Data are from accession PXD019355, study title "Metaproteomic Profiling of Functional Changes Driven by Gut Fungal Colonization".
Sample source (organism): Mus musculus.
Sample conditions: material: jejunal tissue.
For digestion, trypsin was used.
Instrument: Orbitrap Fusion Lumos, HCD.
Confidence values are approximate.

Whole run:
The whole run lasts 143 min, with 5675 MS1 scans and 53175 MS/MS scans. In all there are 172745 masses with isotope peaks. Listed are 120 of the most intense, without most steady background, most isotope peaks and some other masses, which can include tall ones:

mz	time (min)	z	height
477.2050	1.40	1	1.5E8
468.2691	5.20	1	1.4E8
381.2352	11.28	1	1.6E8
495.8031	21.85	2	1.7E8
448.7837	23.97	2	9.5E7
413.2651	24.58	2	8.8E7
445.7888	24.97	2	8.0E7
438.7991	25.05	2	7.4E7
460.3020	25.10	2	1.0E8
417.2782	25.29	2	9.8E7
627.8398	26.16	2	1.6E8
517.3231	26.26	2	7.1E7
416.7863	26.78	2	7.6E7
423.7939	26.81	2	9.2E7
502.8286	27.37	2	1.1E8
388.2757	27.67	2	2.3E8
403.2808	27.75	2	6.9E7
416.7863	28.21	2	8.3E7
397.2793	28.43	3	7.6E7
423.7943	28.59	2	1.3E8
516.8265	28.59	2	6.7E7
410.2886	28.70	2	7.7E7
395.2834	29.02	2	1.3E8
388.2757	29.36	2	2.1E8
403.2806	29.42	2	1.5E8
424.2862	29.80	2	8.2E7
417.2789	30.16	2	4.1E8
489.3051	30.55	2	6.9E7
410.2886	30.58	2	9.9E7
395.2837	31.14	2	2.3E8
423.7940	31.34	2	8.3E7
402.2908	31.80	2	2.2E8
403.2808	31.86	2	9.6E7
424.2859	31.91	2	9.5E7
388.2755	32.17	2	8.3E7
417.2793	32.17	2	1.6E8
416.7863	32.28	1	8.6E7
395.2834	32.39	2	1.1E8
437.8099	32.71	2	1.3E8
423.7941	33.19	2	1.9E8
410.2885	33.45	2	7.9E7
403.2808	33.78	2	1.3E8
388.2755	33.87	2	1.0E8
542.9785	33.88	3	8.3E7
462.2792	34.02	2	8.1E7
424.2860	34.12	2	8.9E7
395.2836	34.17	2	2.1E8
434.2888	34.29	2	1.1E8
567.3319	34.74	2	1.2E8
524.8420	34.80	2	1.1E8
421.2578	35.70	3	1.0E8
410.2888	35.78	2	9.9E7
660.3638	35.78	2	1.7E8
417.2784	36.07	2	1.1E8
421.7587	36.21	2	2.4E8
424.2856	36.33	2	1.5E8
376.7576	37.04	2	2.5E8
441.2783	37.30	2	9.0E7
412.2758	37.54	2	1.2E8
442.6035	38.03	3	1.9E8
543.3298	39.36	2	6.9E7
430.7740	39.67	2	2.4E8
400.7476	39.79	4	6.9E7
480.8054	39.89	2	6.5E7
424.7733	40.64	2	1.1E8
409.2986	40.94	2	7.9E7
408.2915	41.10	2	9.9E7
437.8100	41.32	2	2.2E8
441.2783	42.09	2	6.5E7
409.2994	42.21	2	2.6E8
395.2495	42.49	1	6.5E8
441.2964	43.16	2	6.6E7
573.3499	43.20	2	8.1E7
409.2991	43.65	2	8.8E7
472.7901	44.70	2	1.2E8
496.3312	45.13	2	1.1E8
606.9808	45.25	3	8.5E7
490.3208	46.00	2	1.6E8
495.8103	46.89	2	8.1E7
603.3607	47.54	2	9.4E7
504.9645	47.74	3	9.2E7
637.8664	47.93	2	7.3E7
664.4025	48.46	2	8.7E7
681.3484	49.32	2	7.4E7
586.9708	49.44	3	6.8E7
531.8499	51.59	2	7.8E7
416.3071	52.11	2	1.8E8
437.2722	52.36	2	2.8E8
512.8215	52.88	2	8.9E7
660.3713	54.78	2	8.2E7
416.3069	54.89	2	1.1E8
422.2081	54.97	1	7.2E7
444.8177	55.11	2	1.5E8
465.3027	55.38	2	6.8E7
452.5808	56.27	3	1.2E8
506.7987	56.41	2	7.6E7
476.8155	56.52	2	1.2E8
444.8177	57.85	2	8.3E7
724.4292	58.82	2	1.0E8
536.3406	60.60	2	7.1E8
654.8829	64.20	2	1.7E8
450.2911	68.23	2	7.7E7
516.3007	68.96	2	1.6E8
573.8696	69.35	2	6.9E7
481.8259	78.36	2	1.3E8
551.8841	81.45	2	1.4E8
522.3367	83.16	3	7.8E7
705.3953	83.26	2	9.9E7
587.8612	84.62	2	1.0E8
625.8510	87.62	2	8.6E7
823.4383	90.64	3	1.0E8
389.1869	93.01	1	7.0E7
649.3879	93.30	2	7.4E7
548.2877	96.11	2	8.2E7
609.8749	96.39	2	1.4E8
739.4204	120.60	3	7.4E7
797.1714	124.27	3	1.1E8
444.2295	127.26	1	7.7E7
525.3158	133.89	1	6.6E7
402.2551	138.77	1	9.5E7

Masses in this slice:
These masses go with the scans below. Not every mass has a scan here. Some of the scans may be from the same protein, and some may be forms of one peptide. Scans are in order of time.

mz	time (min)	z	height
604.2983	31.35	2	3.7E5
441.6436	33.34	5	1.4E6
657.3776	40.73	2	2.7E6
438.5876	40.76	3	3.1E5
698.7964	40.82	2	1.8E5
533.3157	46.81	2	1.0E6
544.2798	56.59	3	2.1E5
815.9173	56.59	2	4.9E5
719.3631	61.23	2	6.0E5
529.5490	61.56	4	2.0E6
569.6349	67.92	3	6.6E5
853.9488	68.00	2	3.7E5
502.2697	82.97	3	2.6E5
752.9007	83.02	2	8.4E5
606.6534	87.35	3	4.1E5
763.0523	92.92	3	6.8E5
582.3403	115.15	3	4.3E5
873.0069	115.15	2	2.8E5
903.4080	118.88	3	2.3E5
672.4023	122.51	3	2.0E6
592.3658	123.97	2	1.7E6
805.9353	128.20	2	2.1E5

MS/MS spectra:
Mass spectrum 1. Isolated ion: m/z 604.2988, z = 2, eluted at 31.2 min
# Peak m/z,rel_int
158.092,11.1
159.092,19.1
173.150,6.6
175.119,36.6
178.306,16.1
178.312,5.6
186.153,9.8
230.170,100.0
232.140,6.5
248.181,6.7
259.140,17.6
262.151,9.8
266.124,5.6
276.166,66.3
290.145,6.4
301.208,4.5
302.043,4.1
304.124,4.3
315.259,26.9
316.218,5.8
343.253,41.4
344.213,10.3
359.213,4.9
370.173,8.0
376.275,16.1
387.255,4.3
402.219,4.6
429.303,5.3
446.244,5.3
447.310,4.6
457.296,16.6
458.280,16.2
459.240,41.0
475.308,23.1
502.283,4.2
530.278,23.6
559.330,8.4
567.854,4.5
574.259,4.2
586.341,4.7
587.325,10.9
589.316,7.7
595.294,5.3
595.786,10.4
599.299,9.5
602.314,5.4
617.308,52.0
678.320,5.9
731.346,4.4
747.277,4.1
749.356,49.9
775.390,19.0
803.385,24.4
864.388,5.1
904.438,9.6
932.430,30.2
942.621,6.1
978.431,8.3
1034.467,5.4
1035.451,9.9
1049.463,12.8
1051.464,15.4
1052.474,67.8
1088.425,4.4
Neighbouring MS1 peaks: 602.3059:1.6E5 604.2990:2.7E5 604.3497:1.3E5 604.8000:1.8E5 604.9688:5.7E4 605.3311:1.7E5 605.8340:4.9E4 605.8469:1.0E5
Ion assignments:
m/z 158.092: y1-NH3
m/z 159.092: imm(W)
m/z 175.119: y1
m/z 230.170: intact tag
m/z 259.140: y2-NH3
m/z 276.166: y2
m/z 316.218: a1
m/z 344.213: b1
m/z 459.240: b2
m/z 502.283: a3
m/z 530.278: b3
m/z 574.259: y4-NH3
m/z 589.316: a4
m/z 595.294: parent-H2O++
m/z 595.786: parent-NH3++
m/z 599.299: b4-H2O
m/z 617.308: b4
m/z 678.320: y5
m/z 731.346: y6-H2O
m/z 749.356: y6
m/z 775.390: a5
m/z 803.385: b5
m/z 864.388: y7
m/z 904.438: a6
m/z 932.430: b6
Suggested sequence: [TMT6plex]-NDASWETR
Estimated confidence: 0.99
Competing matches: none in contention

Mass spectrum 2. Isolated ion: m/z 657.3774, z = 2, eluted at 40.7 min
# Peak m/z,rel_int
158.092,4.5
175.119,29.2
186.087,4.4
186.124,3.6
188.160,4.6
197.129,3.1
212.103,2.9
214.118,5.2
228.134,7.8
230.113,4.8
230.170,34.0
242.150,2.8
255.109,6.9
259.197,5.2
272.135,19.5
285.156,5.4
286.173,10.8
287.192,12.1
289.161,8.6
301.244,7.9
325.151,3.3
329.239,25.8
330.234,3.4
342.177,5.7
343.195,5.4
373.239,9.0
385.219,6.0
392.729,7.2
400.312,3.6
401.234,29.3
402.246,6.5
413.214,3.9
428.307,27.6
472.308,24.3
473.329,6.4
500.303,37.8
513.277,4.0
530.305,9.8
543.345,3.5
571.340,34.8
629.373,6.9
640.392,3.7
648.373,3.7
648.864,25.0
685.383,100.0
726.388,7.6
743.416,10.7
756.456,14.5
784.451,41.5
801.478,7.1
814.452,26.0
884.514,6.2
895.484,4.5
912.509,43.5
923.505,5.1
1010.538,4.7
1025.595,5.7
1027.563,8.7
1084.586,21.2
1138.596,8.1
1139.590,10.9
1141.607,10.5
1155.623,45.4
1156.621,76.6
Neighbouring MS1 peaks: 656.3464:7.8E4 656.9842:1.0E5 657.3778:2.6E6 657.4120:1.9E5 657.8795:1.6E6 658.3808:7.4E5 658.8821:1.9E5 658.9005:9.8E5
Ion assignments:
m/z 158.092: y1-NH3
m/z 175.119: y1
m/z 186.087: int. AN
m/z 186.124: int. NV-CO
m/z 214.118: int. NV
m/z 228.134: int. VQ
m/z 230.170: intact tag
m/z 242.150: int. QI
m/z 259.197: a1
m/z 272.135: y2-NH3
m/z 285.156: int. NVA
m/z 287.192: b1
m/z 289.161: y2
m/z 342.177: int. NVQ
m/z 373.239: a2
m/z 385.219: y3-NH3
m/z 401.234: b2
m/z 402.246: y3
m/z 413.214: int. ANVQ
m/z 472.308: a3
m/z 500.303: b3
m/z 513.277: y4-NH3
m/z 530.305: y4
m/z 543.345: a4
m/z 571.340: b4
m/z 629.373: y5
m/z 648.373: parent-H2O++
m/z 648.864: parent-NH3++
m/z 685.383: b5
m/z 726.388: y6-NH3
m/z 743.416: y6
m/z 756.456: a6
m/z 784.451: b6
m/z 814.452: y7
m/z 884.514: a7
m/z 895.484: b7-NH3
m/z 912.509: b7
m/z 1010.538: y9-NH3
m/z 1025.595: b8
m/z 1027.563: y9
Suggested sequence: [TMT6plex]-GNVANVQINR
Estimated confidence: 0.99
Competing matches: none in contention

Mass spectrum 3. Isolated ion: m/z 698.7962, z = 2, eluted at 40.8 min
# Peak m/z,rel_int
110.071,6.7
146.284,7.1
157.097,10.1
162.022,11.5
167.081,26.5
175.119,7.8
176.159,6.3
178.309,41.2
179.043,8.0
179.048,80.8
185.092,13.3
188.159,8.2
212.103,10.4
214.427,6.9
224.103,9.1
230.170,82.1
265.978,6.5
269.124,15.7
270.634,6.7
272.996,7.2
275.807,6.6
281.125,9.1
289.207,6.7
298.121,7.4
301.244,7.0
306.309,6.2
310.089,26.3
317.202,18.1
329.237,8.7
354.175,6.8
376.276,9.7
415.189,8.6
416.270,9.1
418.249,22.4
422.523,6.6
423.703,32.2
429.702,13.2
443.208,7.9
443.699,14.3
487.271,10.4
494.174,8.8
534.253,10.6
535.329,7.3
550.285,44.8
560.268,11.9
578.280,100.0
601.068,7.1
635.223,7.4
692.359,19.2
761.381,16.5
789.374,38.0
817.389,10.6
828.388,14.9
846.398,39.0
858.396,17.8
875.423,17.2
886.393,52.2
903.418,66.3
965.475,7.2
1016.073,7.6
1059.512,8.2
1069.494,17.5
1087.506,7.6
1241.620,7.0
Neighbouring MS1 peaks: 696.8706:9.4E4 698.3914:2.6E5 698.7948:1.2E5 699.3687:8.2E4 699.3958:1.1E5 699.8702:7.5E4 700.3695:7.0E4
Ion assignments:
m/z 157.097: int. PS-CO
m/z 167.081: int. PS-H2O
m/z 179.048: y1
m/z 185.092: int. PS
m/z 212.103: int. PN
m/z 230.170: intact tag
m/z 269.124: int. PNG
m/z 289.207: a1
m/z 310.089: y2
m/z 317.202: b1
m/z 418.249: b2
m/z 494.174: y4
m/z 550.285: a3
m/z 560.268: b3-H2O
m/z 578.280: b3
m/z 761.381: a5
m/z 789.374: b5
m/z 828.388: b6-H2O
m/z 846.398: b6
m/z 875.423: a7
m/z 886.393: b7-NH3
m/z 903.418: b7
m/z 1059.512: a9
m/z 1069.494: b9-H2O
m/z 1087.506: b9
Suggested sequence: [TMT6plex]-STC[Carbamidomethyl]PNGGPSMC[Carbamidomethyl]
Estimated confidence: 0.99
Competing matches: none in contention

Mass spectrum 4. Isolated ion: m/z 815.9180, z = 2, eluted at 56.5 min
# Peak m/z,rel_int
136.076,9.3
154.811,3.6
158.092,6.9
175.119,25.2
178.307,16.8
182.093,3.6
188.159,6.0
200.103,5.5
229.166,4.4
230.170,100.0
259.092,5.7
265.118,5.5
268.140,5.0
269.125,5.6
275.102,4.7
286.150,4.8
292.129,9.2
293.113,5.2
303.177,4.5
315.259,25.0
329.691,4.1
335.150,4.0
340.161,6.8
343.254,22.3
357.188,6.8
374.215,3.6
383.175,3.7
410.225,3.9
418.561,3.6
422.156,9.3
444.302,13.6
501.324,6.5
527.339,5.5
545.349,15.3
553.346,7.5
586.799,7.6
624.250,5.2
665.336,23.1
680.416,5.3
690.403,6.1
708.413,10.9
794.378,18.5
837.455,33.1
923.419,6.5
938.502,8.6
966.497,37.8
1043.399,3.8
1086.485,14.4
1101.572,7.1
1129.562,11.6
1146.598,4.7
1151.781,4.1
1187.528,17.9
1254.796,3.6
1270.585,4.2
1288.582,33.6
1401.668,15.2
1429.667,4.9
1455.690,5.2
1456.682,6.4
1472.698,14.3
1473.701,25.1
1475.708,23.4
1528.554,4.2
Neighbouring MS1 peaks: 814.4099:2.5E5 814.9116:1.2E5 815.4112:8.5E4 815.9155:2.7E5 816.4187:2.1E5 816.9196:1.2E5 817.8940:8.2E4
Ion assignments:
m/z 136.076: imm(Y)
m/z 158.092: y1-NH3
m/z 175.119: y1
m/z 200.103: int. QA
m/z 230.170: intact tag
m/z 259.092: int. EE
m/z 265.118: int. TY
m/z 275.102: int. YE-H2O
m/z 286.150: y2-NH3
m/z 292.129: int. YQ
m/z 293.113: int. YE
m/z 303.177: y2
m/z 315.259: a1
m/z 343.254: b1
m/z 357.188: y3-NH3
m/z 374.215: y3
m/z 422.156: int. YEE
m/z 444.302: b2
m/z 527.339: b3-H2O
m/z 545.349: b3
m/z 665.336: y5
m/z 680.416: a4
m/z 690.403: b4-H2O
m/z 708.413: b4
m/z 794.378: y6
m/z 837.455: b5
m/z 923.419: y7
m/z 938.502: a6
m/z 966.497: b6
m/z 1086.485: y8
m/z 1101.572: a7
m/z 1129.562: b7
m/z 1187.528: y9
m/z 1288.582: y10
Suggested sequence: [TMT6plex]-ITTYEEYQAQR
Estimated confidence: 0.99
Competing matches: none in contention

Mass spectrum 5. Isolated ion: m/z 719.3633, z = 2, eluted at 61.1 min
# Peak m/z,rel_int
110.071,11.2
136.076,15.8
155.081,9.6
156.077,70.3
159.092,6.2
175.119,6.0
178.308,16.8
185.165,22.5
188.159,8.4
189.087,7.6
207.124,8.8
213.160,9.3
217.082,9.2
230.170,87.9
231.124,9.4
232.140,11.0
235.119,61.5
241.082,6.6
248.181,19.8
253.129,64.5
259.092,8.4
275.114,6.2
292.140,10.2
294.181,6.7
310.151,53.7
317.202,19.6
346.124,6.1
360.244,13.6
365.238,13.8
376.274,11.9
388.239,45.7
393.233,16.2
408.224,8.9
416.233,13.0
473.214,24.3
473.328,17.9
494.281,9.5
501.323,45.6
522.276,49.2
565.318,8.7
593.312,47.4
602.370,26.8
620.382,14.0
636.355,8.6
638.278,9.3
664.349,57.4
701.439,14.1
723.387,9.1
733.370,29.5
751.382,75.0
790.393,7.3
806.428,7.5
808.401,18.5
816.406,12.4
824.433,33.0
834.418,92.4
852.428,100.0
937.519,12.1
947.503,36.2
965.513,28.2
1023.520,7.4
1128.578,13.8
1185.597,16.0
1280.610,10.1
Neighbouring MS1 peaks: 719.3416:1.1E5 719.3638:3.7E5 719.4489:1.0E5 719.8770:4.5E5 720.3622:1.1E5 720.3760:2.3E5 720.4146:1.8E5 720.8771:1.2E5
Ion assignments:
m/z 110.071: imm(H)
m/z 136.076: imm(Y)
m/z 155.081: int. GP
m/z 156.077: y1
m/z 189.087: int. ST
m/z 230.170: intact tag
m/z 235.119: y2-H2O
m/z 253.129: y2
m/z 292.140: y3-H2O
m/z 310.151: y3
m/z 365.238: a1
m/z 393.233: b1
m/z 473.214: y4
m/z 494.281: a2
m/z 522.276: b2
m/z 565.318: a3
m/z 593.312: b3
m/z 636.355: a4
m/z 664.349: b4
m/z 723.387: a5
m/z 733.370: b5-H2O
m/z 751.382: b5
m/z 824.433: a6
m/z 834.418: b6-H2O
m/z 852.428: b6
m/z 937.519: a7
m/z 947.503: b7-H2O
m/z 965.513: b7
m/z 1128.578: b8
m/z 1185.597: b9
Suggested sequence: [TMT6plex]-YEAASTIYGPH
Estimated confidence: 0.99
Competing matches: none in contention

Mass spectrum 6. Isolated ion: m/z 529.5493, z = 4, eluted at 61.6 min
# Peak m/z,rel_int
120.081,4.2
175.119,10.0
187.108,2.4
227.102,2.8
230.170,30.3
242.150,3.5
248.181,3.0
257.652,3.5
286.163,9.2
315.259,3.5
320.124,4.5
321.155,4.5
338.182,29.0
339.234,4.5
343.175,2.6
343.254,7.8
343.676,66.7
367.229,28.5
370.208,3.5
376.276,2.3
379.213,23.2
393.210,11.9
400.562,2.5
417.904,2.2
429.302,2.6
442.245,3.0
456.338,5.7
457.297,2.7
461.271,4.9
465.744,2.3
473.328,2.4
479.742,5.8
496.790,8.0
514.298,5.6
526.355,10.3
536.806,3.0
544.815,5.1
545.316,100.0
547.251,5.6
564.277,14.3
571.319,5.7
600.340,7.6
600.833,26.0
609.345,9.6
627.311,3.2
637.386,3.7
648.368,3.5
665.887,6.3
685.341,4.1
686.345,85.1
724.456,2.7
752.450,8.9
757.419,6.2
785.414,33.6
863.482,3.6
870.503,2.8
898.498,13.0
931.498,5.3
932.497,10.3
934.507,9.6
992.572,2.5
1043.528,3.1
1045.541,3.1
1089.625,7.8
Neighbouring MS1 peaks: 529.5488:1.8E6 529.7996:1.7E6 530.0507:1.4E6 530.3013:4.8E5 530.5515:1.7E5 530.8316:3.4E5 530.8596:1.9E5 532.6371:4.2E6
Ion assignments:
m/z 120.081: imm(F)
m/z 175.119: y1
m/z 227.102: int. PE
m/z 230.170: intact tag
m/z 242.150: int. LQ
m/z 257.652: b2++
m/z 286.163: b3++
m/z 320.124: int. FGD
m/z 321.155: y2-NH3
m/z 338.182: y2
m/z 339.234: a1
m/z 343.676: b4++
m/z 367.229: b1
m/z 393.210: b5++
m/z 429.302: int. AK[TMT6plex]
m/z 461.271: y5++
m/z 496.790: y6++
m/z 514.298: b2
m/z 526.355: int. PAK[TMT6plex]
m/z 536.806: y7-NH3++
m/z 545.316: y7++
m/z 547.251: y4-NH3
m/z 564.277: y4
m/z 571.319: b3
m/z 600.340: y8-H2O++
m/z 600.833: y8-NH3++
m/z 609.345: y8++
m/z 665.887: y9++
m/z 686.345: b4
m/z 752.450: int. PAK[TMT6plex]PE
m/z 757.419: a5
m/z 785.414: b5
m/z 870.503: a6
m/z 898.498: b6
m/z 992.572: y6
m/z 1089.625: y7
Suggested sequence: [TMT6plex]-HFGDVLQPAK[TMT6plex]PEYR
Estimated confidence: 0.99
Competing matches: none in contention

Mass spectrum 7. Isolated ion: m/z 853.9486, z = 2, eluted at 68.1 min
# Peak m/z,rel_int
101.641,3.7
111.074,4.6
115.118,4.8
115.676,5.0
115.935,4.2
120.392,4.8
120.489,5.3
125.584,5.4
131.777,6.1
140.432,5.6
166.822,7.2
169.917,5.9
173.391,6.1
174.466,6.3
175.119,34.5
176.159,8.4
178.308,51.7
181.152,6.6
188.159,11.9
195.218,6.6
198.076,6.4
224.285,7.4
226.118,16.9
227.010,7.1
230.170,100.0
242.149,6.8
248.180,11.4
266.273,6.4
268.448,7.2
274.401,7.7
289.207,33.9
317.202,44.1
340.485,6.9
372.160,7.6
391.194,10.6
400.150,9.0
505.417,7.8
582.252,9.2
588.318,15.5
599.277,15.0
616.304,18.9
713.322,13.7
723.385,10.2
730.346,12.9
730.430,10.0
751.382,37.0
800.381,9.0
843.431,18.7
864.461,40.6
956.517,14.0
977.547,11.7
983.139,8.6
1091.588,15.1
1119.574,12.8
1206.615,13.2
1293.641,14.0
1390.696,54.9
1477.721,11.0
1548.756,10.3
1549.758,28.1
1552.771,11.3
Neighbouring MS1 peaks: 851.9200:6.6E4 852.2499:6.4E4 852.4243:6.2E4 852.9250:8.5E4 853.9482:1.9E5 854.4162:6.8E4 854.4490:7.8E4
Ion assignments:
m/z 175.119: y1
m/z 226.118: int. PQ
m/z 230.170: intact tag
m/z 289.207: a1
m/z 317.202: b1
m/z 391.194: y3
m/z 588.318: b4
m/z 599.277: y5-NH3
m/z 616.304: y5
m/z 713.322: y6-NH3
m/z 723.385: a5
m/z 730.346: y6
m/z 751.382: b5
m/z 843.431: y7
m/z 864.461: b6
m/z 956.517: y8
m/z 977.547: b7
m/z 1091.588: b8
m/z 1119.574: y9
m/z 1206.615: y10
m/z 1293.641: y11
m/z 1390.696: y12
Suggested sequence: [TMT6plex]-SPSSYLLNPQSER
Estimated confidence: 0.99
Competing matches: none in contention

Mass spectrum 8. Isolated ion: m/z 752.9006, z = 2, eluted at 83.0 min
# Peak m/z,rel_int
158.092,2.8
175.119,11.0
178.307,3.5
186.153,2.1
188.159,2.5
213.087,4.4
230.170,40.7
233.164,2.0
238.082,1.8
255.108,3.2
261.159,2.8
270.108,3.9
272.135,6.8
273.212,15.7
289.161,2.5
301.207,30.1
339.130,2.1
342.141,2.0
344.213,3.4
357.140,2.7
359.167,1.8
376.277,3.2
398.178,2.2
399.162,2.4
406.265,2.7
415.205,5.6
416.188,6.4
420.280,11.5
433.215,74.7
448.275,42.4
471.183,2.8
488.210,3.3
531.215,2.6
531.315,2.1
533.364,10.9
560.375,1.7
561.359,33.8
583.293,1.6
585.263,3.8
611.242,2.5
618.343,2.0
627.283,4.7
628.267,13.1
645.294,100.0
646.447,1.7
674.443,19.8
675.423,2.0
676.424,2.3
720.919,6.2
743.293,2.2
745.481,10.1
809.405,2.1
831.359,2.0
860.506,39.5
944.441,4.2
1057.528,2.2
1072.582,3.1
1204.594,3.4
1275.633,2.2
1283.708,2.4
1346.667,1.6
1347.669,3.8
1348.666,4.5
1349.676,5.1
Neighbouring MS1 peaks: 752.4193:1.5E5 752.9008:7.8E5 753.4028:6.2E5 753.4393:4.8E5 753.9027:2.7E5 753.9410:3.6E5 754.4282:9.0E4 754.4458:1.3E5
Ion assignments:
m/z 158.092: y1-NH3
m/z 175.119: y1
m/z 213.087: int. DP
m/z 230.170: intact tag
m/z 233.164: int. FI-CO
m/z 261.159: int. FI
m/z 270.108: int. PDG
m/z 272.135: y2-NH3
m/z 273.212: a1
m/z 289.161: y2
m/z 301.207: b1
m/z 357.140: int. PDGS
m/z 359.167: y3-NH3
m/z 415.205: y4-H2O
m/z 420.280: a2
m/z 433.215: y4
m/z 448.275: b2
m/z 471.183: int. PDGSN
m/z 531.215: y5-NH3
m/z 533.364: a3
m/z 561.359: b3
m/z 627.283: y6-H2O
m/z 628.267: y6-NH3
m/z 645.294: y6
m/z 646.447: a4
m/z 674.443: b4
m/z 743.293: y7-NH3
m/z 745.481: b5
m/z 831.359: y8
m/z 860.506: b6
m/z 944.441: y9
m/z 1057.528: y10
m/z 1072.582: b8
m/z 1204.594: y11
Suggested sequence: [TMT6plex]-AFILADPDGSNR
Estimated confidence: 0.99
Competing matches: none in contention

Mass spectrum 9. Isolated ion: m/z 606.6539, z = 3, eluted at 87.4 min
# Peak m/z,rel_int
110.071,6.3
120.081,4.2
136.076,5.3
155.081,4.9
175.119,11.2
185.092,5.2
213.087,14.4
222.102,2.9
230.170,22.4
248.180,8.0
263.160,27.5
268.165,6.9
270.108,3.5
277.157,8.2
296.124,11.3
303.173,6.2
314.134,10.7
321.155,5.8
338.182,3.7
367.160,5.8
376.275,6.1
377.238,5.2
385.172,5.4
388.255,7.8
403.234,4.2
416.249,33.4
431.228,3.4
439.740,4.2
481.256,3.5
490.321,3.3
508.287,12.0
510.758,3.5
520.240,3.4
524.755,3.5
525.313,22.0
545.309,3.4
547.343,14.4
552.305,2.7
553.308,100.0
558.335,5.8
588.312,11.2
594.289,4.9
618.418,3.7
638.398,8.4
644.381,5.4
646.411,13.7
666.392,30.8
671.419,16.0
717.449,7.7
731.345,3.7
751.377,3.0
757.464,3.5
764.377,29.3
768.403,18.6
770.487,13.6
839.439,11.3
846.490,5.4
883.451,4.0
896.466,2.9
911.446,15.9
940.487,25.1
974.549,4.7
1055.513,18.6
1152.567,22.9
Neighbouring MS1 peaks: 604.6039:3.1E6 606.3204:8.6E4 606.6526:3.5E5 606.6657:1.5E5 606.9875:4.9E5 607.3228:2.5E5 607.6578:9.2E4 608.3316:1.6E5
Ion assignments:
m/z 110.071: imm(H)
m/z 136.076: imm(Y)
m/z 155.081: int. PG
m/z 175.119: y1
m/z 185.092: int. PD-CO
m/z 213.087: int. PD
m/z 230.170: intact tag
m/z 268.165: int. PGI
m/z 277.157: b2++
m/z 296.124: int. PDT-H2O
m/z 303.173: y5++
m/z 314.134: int. PDT
m/z 321.155: y2-NH3
m/z 338.182: y2
m/z 385.172: int. PDTA
m/z 388.255: a1
m/z 416.249: b1
m/z 431.228: int. YPGI
m/z 439.740: b5++
m/z 481.256: b6-H2O++
m/z 508.287: y4
m/z 525.313: a2
m/z 553.308: b2
m/z 588.312: y5-NH3
m/z 638.398: a3
m/z 666.392: b3
m/z 751.377: y6-NH3
m/z 768.403: y6
m/z 839.439: y7
m/z 940.487: y8
m/z 1055.513: y9
m/z 1152.567: y10
Suggested sequence: [TMT6plex]-WHIPDTAYPGIYR
Estimated confidence: 0.99
Competing matches: none in contention

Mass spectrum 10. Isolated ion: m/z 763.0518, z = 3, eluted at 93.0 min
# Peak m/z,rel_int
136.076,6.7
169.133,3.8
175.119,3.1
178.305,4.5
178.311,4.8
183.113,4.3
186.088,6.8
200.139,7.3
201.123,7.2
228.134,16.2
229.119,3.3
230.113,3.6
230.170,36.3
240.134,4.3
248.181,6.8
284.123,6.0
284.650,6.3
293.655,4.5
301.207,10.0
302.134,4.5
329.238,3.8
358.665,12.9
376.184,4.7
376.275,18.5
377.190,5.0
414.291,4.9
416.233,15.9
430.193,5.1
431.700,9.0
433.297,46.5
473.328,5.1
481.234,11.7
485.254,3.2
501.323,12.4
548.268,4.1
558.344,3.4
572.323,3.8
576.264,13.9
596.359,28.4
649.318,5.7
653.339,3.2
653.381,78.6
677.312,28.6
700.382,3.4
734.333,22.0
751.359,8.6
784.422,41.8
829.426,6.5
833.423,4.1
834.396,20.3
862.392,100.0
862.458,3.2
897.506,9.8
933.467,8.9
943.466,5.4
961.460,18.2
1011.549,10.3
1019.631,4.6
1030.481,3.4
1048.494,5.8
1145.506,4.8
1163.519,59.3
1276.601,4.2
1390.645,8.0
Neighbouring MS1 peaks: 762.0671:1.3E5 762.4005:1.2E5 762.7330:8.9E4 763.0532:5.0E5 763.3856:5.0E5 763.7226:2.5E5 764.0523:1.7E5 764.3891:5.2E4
Ion assignments:
m/z 136.076: imm(Y)
m/z 186.088: int. GQ
m/z 200.139: int. QV-CO
m/z 201.123: int. DI-CO
m/z 228.134: int. QV
m/z 229.119: int. DI
m/z 230.170: intact tag
m/z 284.123: int. VSD-H2O
m/z 301.207: b1
m/z 302.134: int. VSD
m/z 376.275: y1
m/z 416.233: b2
m/z 430.193: int. QVSD
m/z 433.297: y2
m/z 548.268: a3
m/z 576.264: b3
m/z 596.359: y3
m/z 649.318: a4
m/z 653.381: y4
m/z 677.312: b4
m/z 734.333: b5
m/z 784.422: y5
m/z 834.396: a6
m/z 862.392: b6
m/z 897.506: y6
m/z 933.467: a7
m/z 961.460: b7
m/z 1011.549: y7
m/z 1030.481: b8-H2O
m/z 1048.494: b8
m/z 1145.506: b9-H2O
m/z 1163.519: b9
m/z 1276.601: b10
m/z 1390.645: b11
Suggested sequence: [TMT6plex]-ADC[Carbamidomethyl]TGQVSDINLMGYGK[TMT6plex]
Estimated confidence: 0.99
Competing matches: none in contention

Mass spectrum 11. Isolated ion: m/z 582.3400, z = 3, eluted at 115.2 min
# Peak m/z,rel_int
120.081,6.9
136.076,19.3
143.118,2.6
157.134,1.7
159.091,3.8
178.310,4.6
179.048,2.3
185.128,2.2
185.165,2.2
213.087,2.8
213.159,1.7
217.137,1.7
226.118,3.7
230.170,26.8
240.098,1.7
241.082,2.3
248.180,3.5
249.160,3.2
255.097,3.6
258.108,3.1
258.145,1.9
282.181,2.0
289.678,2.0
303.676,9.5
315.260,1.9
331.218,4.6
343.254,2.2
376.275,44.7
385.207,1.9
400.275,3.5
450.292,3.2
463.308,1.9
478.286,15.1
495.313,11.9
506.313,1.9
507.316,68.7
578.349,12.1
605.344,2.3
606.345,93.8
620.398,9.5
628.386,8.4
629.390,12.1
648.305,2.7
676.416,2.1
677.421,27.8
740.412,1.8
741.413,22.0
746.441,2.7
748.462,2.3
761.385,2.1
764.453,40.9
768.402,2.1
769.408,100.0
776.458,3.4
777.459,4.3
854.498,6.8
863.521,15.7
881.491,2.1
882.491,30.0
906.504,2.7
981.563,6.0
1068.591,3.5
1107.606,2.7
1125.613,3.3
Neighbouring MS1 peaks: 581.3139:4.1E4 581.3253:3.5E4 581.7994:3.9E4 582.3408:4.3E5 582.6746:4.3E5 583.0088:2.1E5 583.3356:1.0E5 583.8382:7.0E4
Ion assignments:
m/z 120.081: imm(F)
m/z 136.076: imm(Y)
m/z 185.165: int. IV-CO
m/z 213.159: int. IV
m/z 230.170: intact tag
m/z 258.145: int. SGI
m/z 331.218: b1
m/z 376.275: y1
m/z 450.292: a2
m/z 478.286: b2
m/z 507.316: y2
m/z 578.349: a3
m/z 606.345: b3
m/z 620.398: y3
m/z 677.421: y4
m/z 741.413: a4
m/z 746.441: y5-H2O
m/z 764.453: y5
m/z 769.408: b4
m/z 854.498: a5
m/z 863.521: y6
m/z 882.491: b5
m/z 981.563: b6
m/z 1068.591: b7
m/z 1107.606: b8-H2O
m/z 1125.613: b8
Suggested sequence: [TMT6plex]-TFQYIVSGIMK[TMT6plex]
Estimated confidence: 0.99
Competing matches: none in contention

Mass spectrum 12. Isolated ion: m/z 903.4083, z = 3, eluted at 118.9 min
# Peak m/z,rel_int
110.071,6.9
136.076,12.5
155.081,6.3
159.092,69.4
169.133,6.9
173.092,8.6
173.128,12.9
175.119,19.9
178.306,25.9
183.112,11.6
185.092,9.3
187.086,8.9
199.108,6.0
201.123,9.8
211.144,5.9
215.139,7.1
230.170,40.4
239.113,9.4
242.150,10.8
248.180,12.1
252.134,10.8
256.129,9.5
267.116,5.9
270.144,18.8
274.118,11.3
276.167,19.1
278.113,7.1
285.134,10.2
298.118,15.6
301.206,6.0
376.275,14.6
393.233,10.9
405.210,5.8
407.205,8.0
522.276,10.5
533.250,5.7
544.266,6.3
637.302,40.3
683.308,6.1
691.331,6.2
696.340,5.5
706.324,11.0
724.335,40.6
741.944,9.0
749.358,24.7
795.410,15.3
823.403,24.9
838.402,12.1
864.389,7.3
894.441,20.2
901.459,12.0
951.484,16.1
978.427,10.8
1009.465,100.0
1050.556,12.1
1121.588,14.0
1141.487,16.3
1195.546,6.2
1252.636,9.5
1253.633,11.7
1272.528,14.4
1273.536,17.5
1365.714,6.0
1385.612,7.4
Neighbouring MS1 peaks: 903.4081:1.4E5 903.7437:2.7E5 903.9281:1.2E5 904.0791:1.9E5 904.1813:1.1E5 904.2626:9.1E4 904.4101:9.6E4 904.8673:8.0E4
Against scan 1, this peptide measures about 1500.62 Da heavier. The peaks in common include that scan's y1, y2, y6 and y7.
Ion assignments:
m/z 136.076: imm(Y)
m/z 159.092: imm(W)
m/z 175.119: y1
m/z 230.170: intact tag
m/z 242.150: int. QI
m/z 274.118: int. SW
m/z 276.167: y2
m/z 278.113: int. YN
m/z 393.233: b1
m/z 405.210: y3
m/z 522.276: b2
m/z 637.302: b3
m/z 696.340: a4
m/z 706.324: b4-H2O
m/z 724.335: b4
m/z 749.358: y6
m/z 795.410: a5
m/z 823.403: b5
m/z 864.389: y7
m/z 894.441: b6
m/z 978.427: y8
m/z 1009.465: b7
m/z 1141.487: y9
m/z 1195.546: b8
m/z 1272.528: y10
m/z 1273.536: y10 13C
m/z 1385.612: y11
Suggested sequence: [TMT6plex]-YEDSVADWQIMYNDASWETR
Estimated confidence: 0.99
Competing matches: none in contention

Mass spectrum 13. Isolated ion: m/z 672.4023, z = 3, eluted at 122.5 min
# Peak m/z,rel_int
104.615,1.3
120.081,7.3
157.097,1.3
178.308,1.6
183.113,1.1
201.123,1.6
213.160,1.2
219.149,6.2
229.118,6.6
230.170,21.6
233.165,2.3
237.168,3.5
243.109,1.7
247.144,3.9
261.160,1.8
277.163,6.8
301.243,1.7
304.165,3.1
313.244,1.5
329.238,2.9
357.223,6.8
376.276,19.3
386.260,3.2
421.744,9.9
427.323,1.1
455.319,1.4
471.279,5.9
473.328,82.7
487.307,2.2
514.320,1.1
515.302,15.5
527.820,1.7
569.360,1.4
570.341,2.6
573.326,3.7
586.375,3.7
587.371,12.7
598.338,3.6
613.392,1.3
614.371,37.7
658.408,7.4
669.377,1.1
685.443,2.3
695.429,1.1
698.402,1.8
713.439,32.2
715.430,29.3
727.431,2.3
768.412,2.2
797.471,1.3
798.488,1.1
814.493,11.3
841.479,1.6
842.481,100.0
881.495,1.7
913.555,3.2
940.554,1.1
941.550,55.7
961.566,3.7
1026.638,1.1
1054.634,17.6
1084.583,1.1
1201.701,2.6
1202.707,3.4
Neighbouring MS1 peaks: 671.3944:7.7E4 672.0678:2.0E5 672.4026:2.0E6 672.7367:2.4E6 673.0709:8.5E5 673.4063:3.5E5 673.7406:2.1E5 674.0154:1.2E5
Ion assignments:
m/z 120.081: imm(F)
m/z 157.097: int. VG
m/z 201.123: int. EV-CO
m/z 213.160: int. VI
m/z 219.149: int. FV-CO
m/z 229.118: int. EV
m/z 230.170: intact tag
m/z 233.165: int. IF-CO
m/z 237.168: y2++
m/z 243.109: int. GAN
m/z 247.144: int. FV
m/z 261.160: int. IF
m/z 301.243: a1
m/z 304.165: int. FVG
m/z 329.238: b1
m/z 376.276: y1
m/z 386.260: b2
m/z 455.319: y2-H2O
m/z 473.328: y2
m/z 487.307: a3
m/z 515.302: b3
m/z 569.360: y3-H2O
m/z 570.341: y3-NH3
m/z 586.375: a4
m/z 587.371: y3
m/z 614.371: b4
m/z 658.408: y4
m/z 685.443: a5
m/z 695.429: b5-H2O
m/z 698.402: y5-NH3
m/z 713.439: b5
m/z 715.430: y5
m/z 797.471: y6-NH3
m/z 814.493: y6
m/z 842.481: b6
m/z 913.555: a7
m/z 941.550: b7
m/z 961.566: y7
m/z 1026.638: a8
m/z 1054.634: b8
m/z 1201.701: b9
m/z 1202.707: b9 13C
Suggested sequence: [TMT6plex]-VGEVVEVIFVGANPK[TMT6plex]
Estimated confidence: 0.99
Competing matches: none in contention

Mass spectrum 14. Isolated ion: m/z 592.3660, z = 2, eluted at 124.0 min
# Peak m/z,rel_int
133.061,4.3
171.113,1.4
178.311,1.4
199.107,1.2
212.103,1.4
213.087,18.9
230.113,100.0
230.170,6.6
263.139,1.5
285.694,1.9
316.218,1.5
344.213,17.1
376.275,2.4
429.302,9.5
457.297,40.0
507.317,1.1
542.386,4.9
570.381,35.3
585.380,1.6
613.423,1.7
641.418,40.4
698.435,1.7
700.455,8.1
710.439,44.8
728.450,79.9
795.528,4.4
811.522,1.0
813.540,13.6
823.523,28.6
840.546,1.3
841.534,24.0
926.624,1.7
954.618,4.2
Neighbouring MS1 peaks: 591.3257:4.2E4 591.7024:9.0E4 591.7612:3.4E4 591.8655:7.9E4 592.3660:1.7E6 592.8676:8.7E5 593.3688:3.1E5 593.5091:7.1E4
Ion assignments:
m/z 133.061: y1
m/z 212.103: y2-H2O
m/z 213.087: y2-NH3
m/z 230.113: y2
m/z 230.170: intact tag
m/z 316.218: a1
m/z 344.213: b1
m/z 429.302: a2
m/z 457.297: b2
m/z 542.386: a3
m/z 570.381: b3
m/z 613.423: a4
m/z 641.418: b4
m/z 700.455: a5
m/z 710.439: b5-H2O
m/z 728.450: b5
m/z 813.540: a6
m/z 823.523: b6-H2O
m/z 841.534: b6
m/z 926.624: a7
m/z 954.618: b7
Suggested sequence: [TMT6plex]-NLIASLIPN
Estimated confidence: 0.99
Competing matches: none in contention

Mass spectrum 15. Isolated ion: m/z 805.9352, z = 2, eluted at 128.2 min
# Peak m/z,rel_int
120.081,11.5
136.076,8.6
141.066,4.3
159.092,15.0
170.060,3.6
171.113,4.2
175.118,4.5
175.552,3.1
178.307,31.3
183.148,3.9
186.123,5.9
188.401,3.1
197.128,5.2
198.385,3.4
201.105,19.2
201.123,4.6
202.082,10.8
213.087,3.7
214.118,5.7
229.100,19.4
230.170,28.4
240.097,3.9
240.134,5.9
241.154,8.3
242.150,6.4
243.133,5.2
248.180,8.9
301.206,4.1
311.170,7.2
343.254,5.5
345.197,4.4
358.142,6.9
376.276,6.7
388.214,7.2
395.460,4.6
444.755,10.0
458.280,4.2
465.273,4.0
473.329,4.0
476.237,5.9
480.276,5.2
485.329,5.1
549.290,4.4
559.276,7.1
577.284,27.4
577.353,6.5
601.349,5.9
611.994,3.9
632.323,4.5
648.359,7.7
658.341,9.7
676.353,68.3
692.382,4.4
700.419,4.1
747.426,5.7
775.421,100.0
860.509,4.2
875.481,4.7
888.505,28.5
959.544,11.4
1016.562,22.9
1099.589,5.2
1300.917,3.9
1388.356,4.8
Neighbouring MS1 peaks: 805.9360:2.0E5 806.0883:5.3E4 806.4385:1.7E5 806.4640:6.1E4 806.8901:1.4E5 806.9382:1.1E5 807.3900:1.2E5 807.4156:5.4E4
Ion assignments:
m/z 136.076: imm(Y)
m/z 171.113: int. GL
m/z 186.123: int. NV-CO
m/z 201.123: int. TV
m/z 202.082: int. SN
m/z 214.118: int. NV
m/z 230.170: intact tag
m/z 242.150: int. IAG
m/z 345.197: b1
m/z 476.237: b2
m/z 549.290: a3
m/z 559.276: b3-H2O
m/z 577.284: b3
m/z 648.359: a4
m/z 658.341: b4-H2O
m/z 676.353: b4
m/z 747.426: a5
m/z 775.421: b5
m/z 860.509: a6
m/z 888.505: b6
m/z 959.544: b7
m/z 1016.562: b8
Suggested sequence: [TMT6plex]-DMTVVIAGLSNVY
Estimated confidence: 0.99
Competing matches: none in contention

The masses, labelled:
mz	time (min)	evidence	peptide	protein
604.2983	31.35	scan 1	[TMT6plex]-NDASWETR	Asah2
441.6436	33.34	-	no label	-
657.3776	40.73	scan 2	[TMT6plex]-GNVANVQINR	Asah2
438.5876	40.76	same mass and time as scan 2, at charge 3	[TMT6plex]-GNVANVQINR	Asah2
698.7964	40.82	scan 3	[TMT6plex]-STC[Carbamidomethyl]PNGGPSMC[Carbamidomethyl]	Asah2
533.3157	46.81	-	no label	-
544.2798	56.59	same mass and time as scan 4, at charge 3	[TMT6plex]-ITTYEEYQAQR	Asah2
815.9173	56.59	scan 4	[TMT6plex]-ITTYEEYQAQR	Asah2
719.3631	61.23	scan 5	[TMT6plex]-YEAASTIYGPH	Asah2
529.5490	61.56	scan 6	[TMT6plex]-HFGDVLQPAK[TMT6plex]PEYR	Asah2
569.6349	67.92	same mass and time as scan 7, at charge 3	[TMT6plex]-SPSSYLLNPQSER	Asah2
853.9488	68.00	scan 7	[TMT6plex]-SPSSYLLNPQSER	Asah2
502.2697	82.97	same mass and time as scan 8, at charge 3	[TMT6plex]-AFILADPDGSNR	Asah2
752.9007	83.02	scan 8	[TMT6plex]-AFILADPDGSNR	Asah2
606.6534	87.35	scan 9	[TMT6plex]-WHIPDTAYPGIYR	Asah2
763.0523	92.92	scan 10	[TMT6plex]-ADC[Carbamidomethyl]TGQVSDINLMGYGK[TMT6plex]	Asah2
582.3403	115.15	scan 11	[TMT6plex]-TFQYIVSGIMK[TMT6plex]	Asah2
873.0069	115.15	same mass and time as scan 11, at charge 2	[TMT6plex]-TFQYIVSGIMK[TMT6plex]	Asah2
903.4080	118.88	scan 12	[TMT6plex]-YEDSVADWQIMYNDASWETR	Asah2
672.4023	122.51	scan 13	[TMT6plex]-VGEVVEVIFVGANPK[TMT6plex]	Asah2
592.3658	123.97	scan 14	[TMT6plex]-NLIASLIPN	Asah2
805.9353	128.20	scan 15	[TMT6plex]-DMTVVIAGLSNVY	Asah2

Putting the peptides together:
- Scans 1, 2, 3, 4, 5, 6, 7, 8, 9, 10, 11, 12, 13, 14 and 15: 15 peptides of Neutral ceramidase (Asah2, Q9JHE3). These scans cover residues 85-101, 117-128, 195-205, 224-246, 350-360, 540-552, 556-577, 612-620, 630-658, 675-694 and 711-723 of its 756 residues.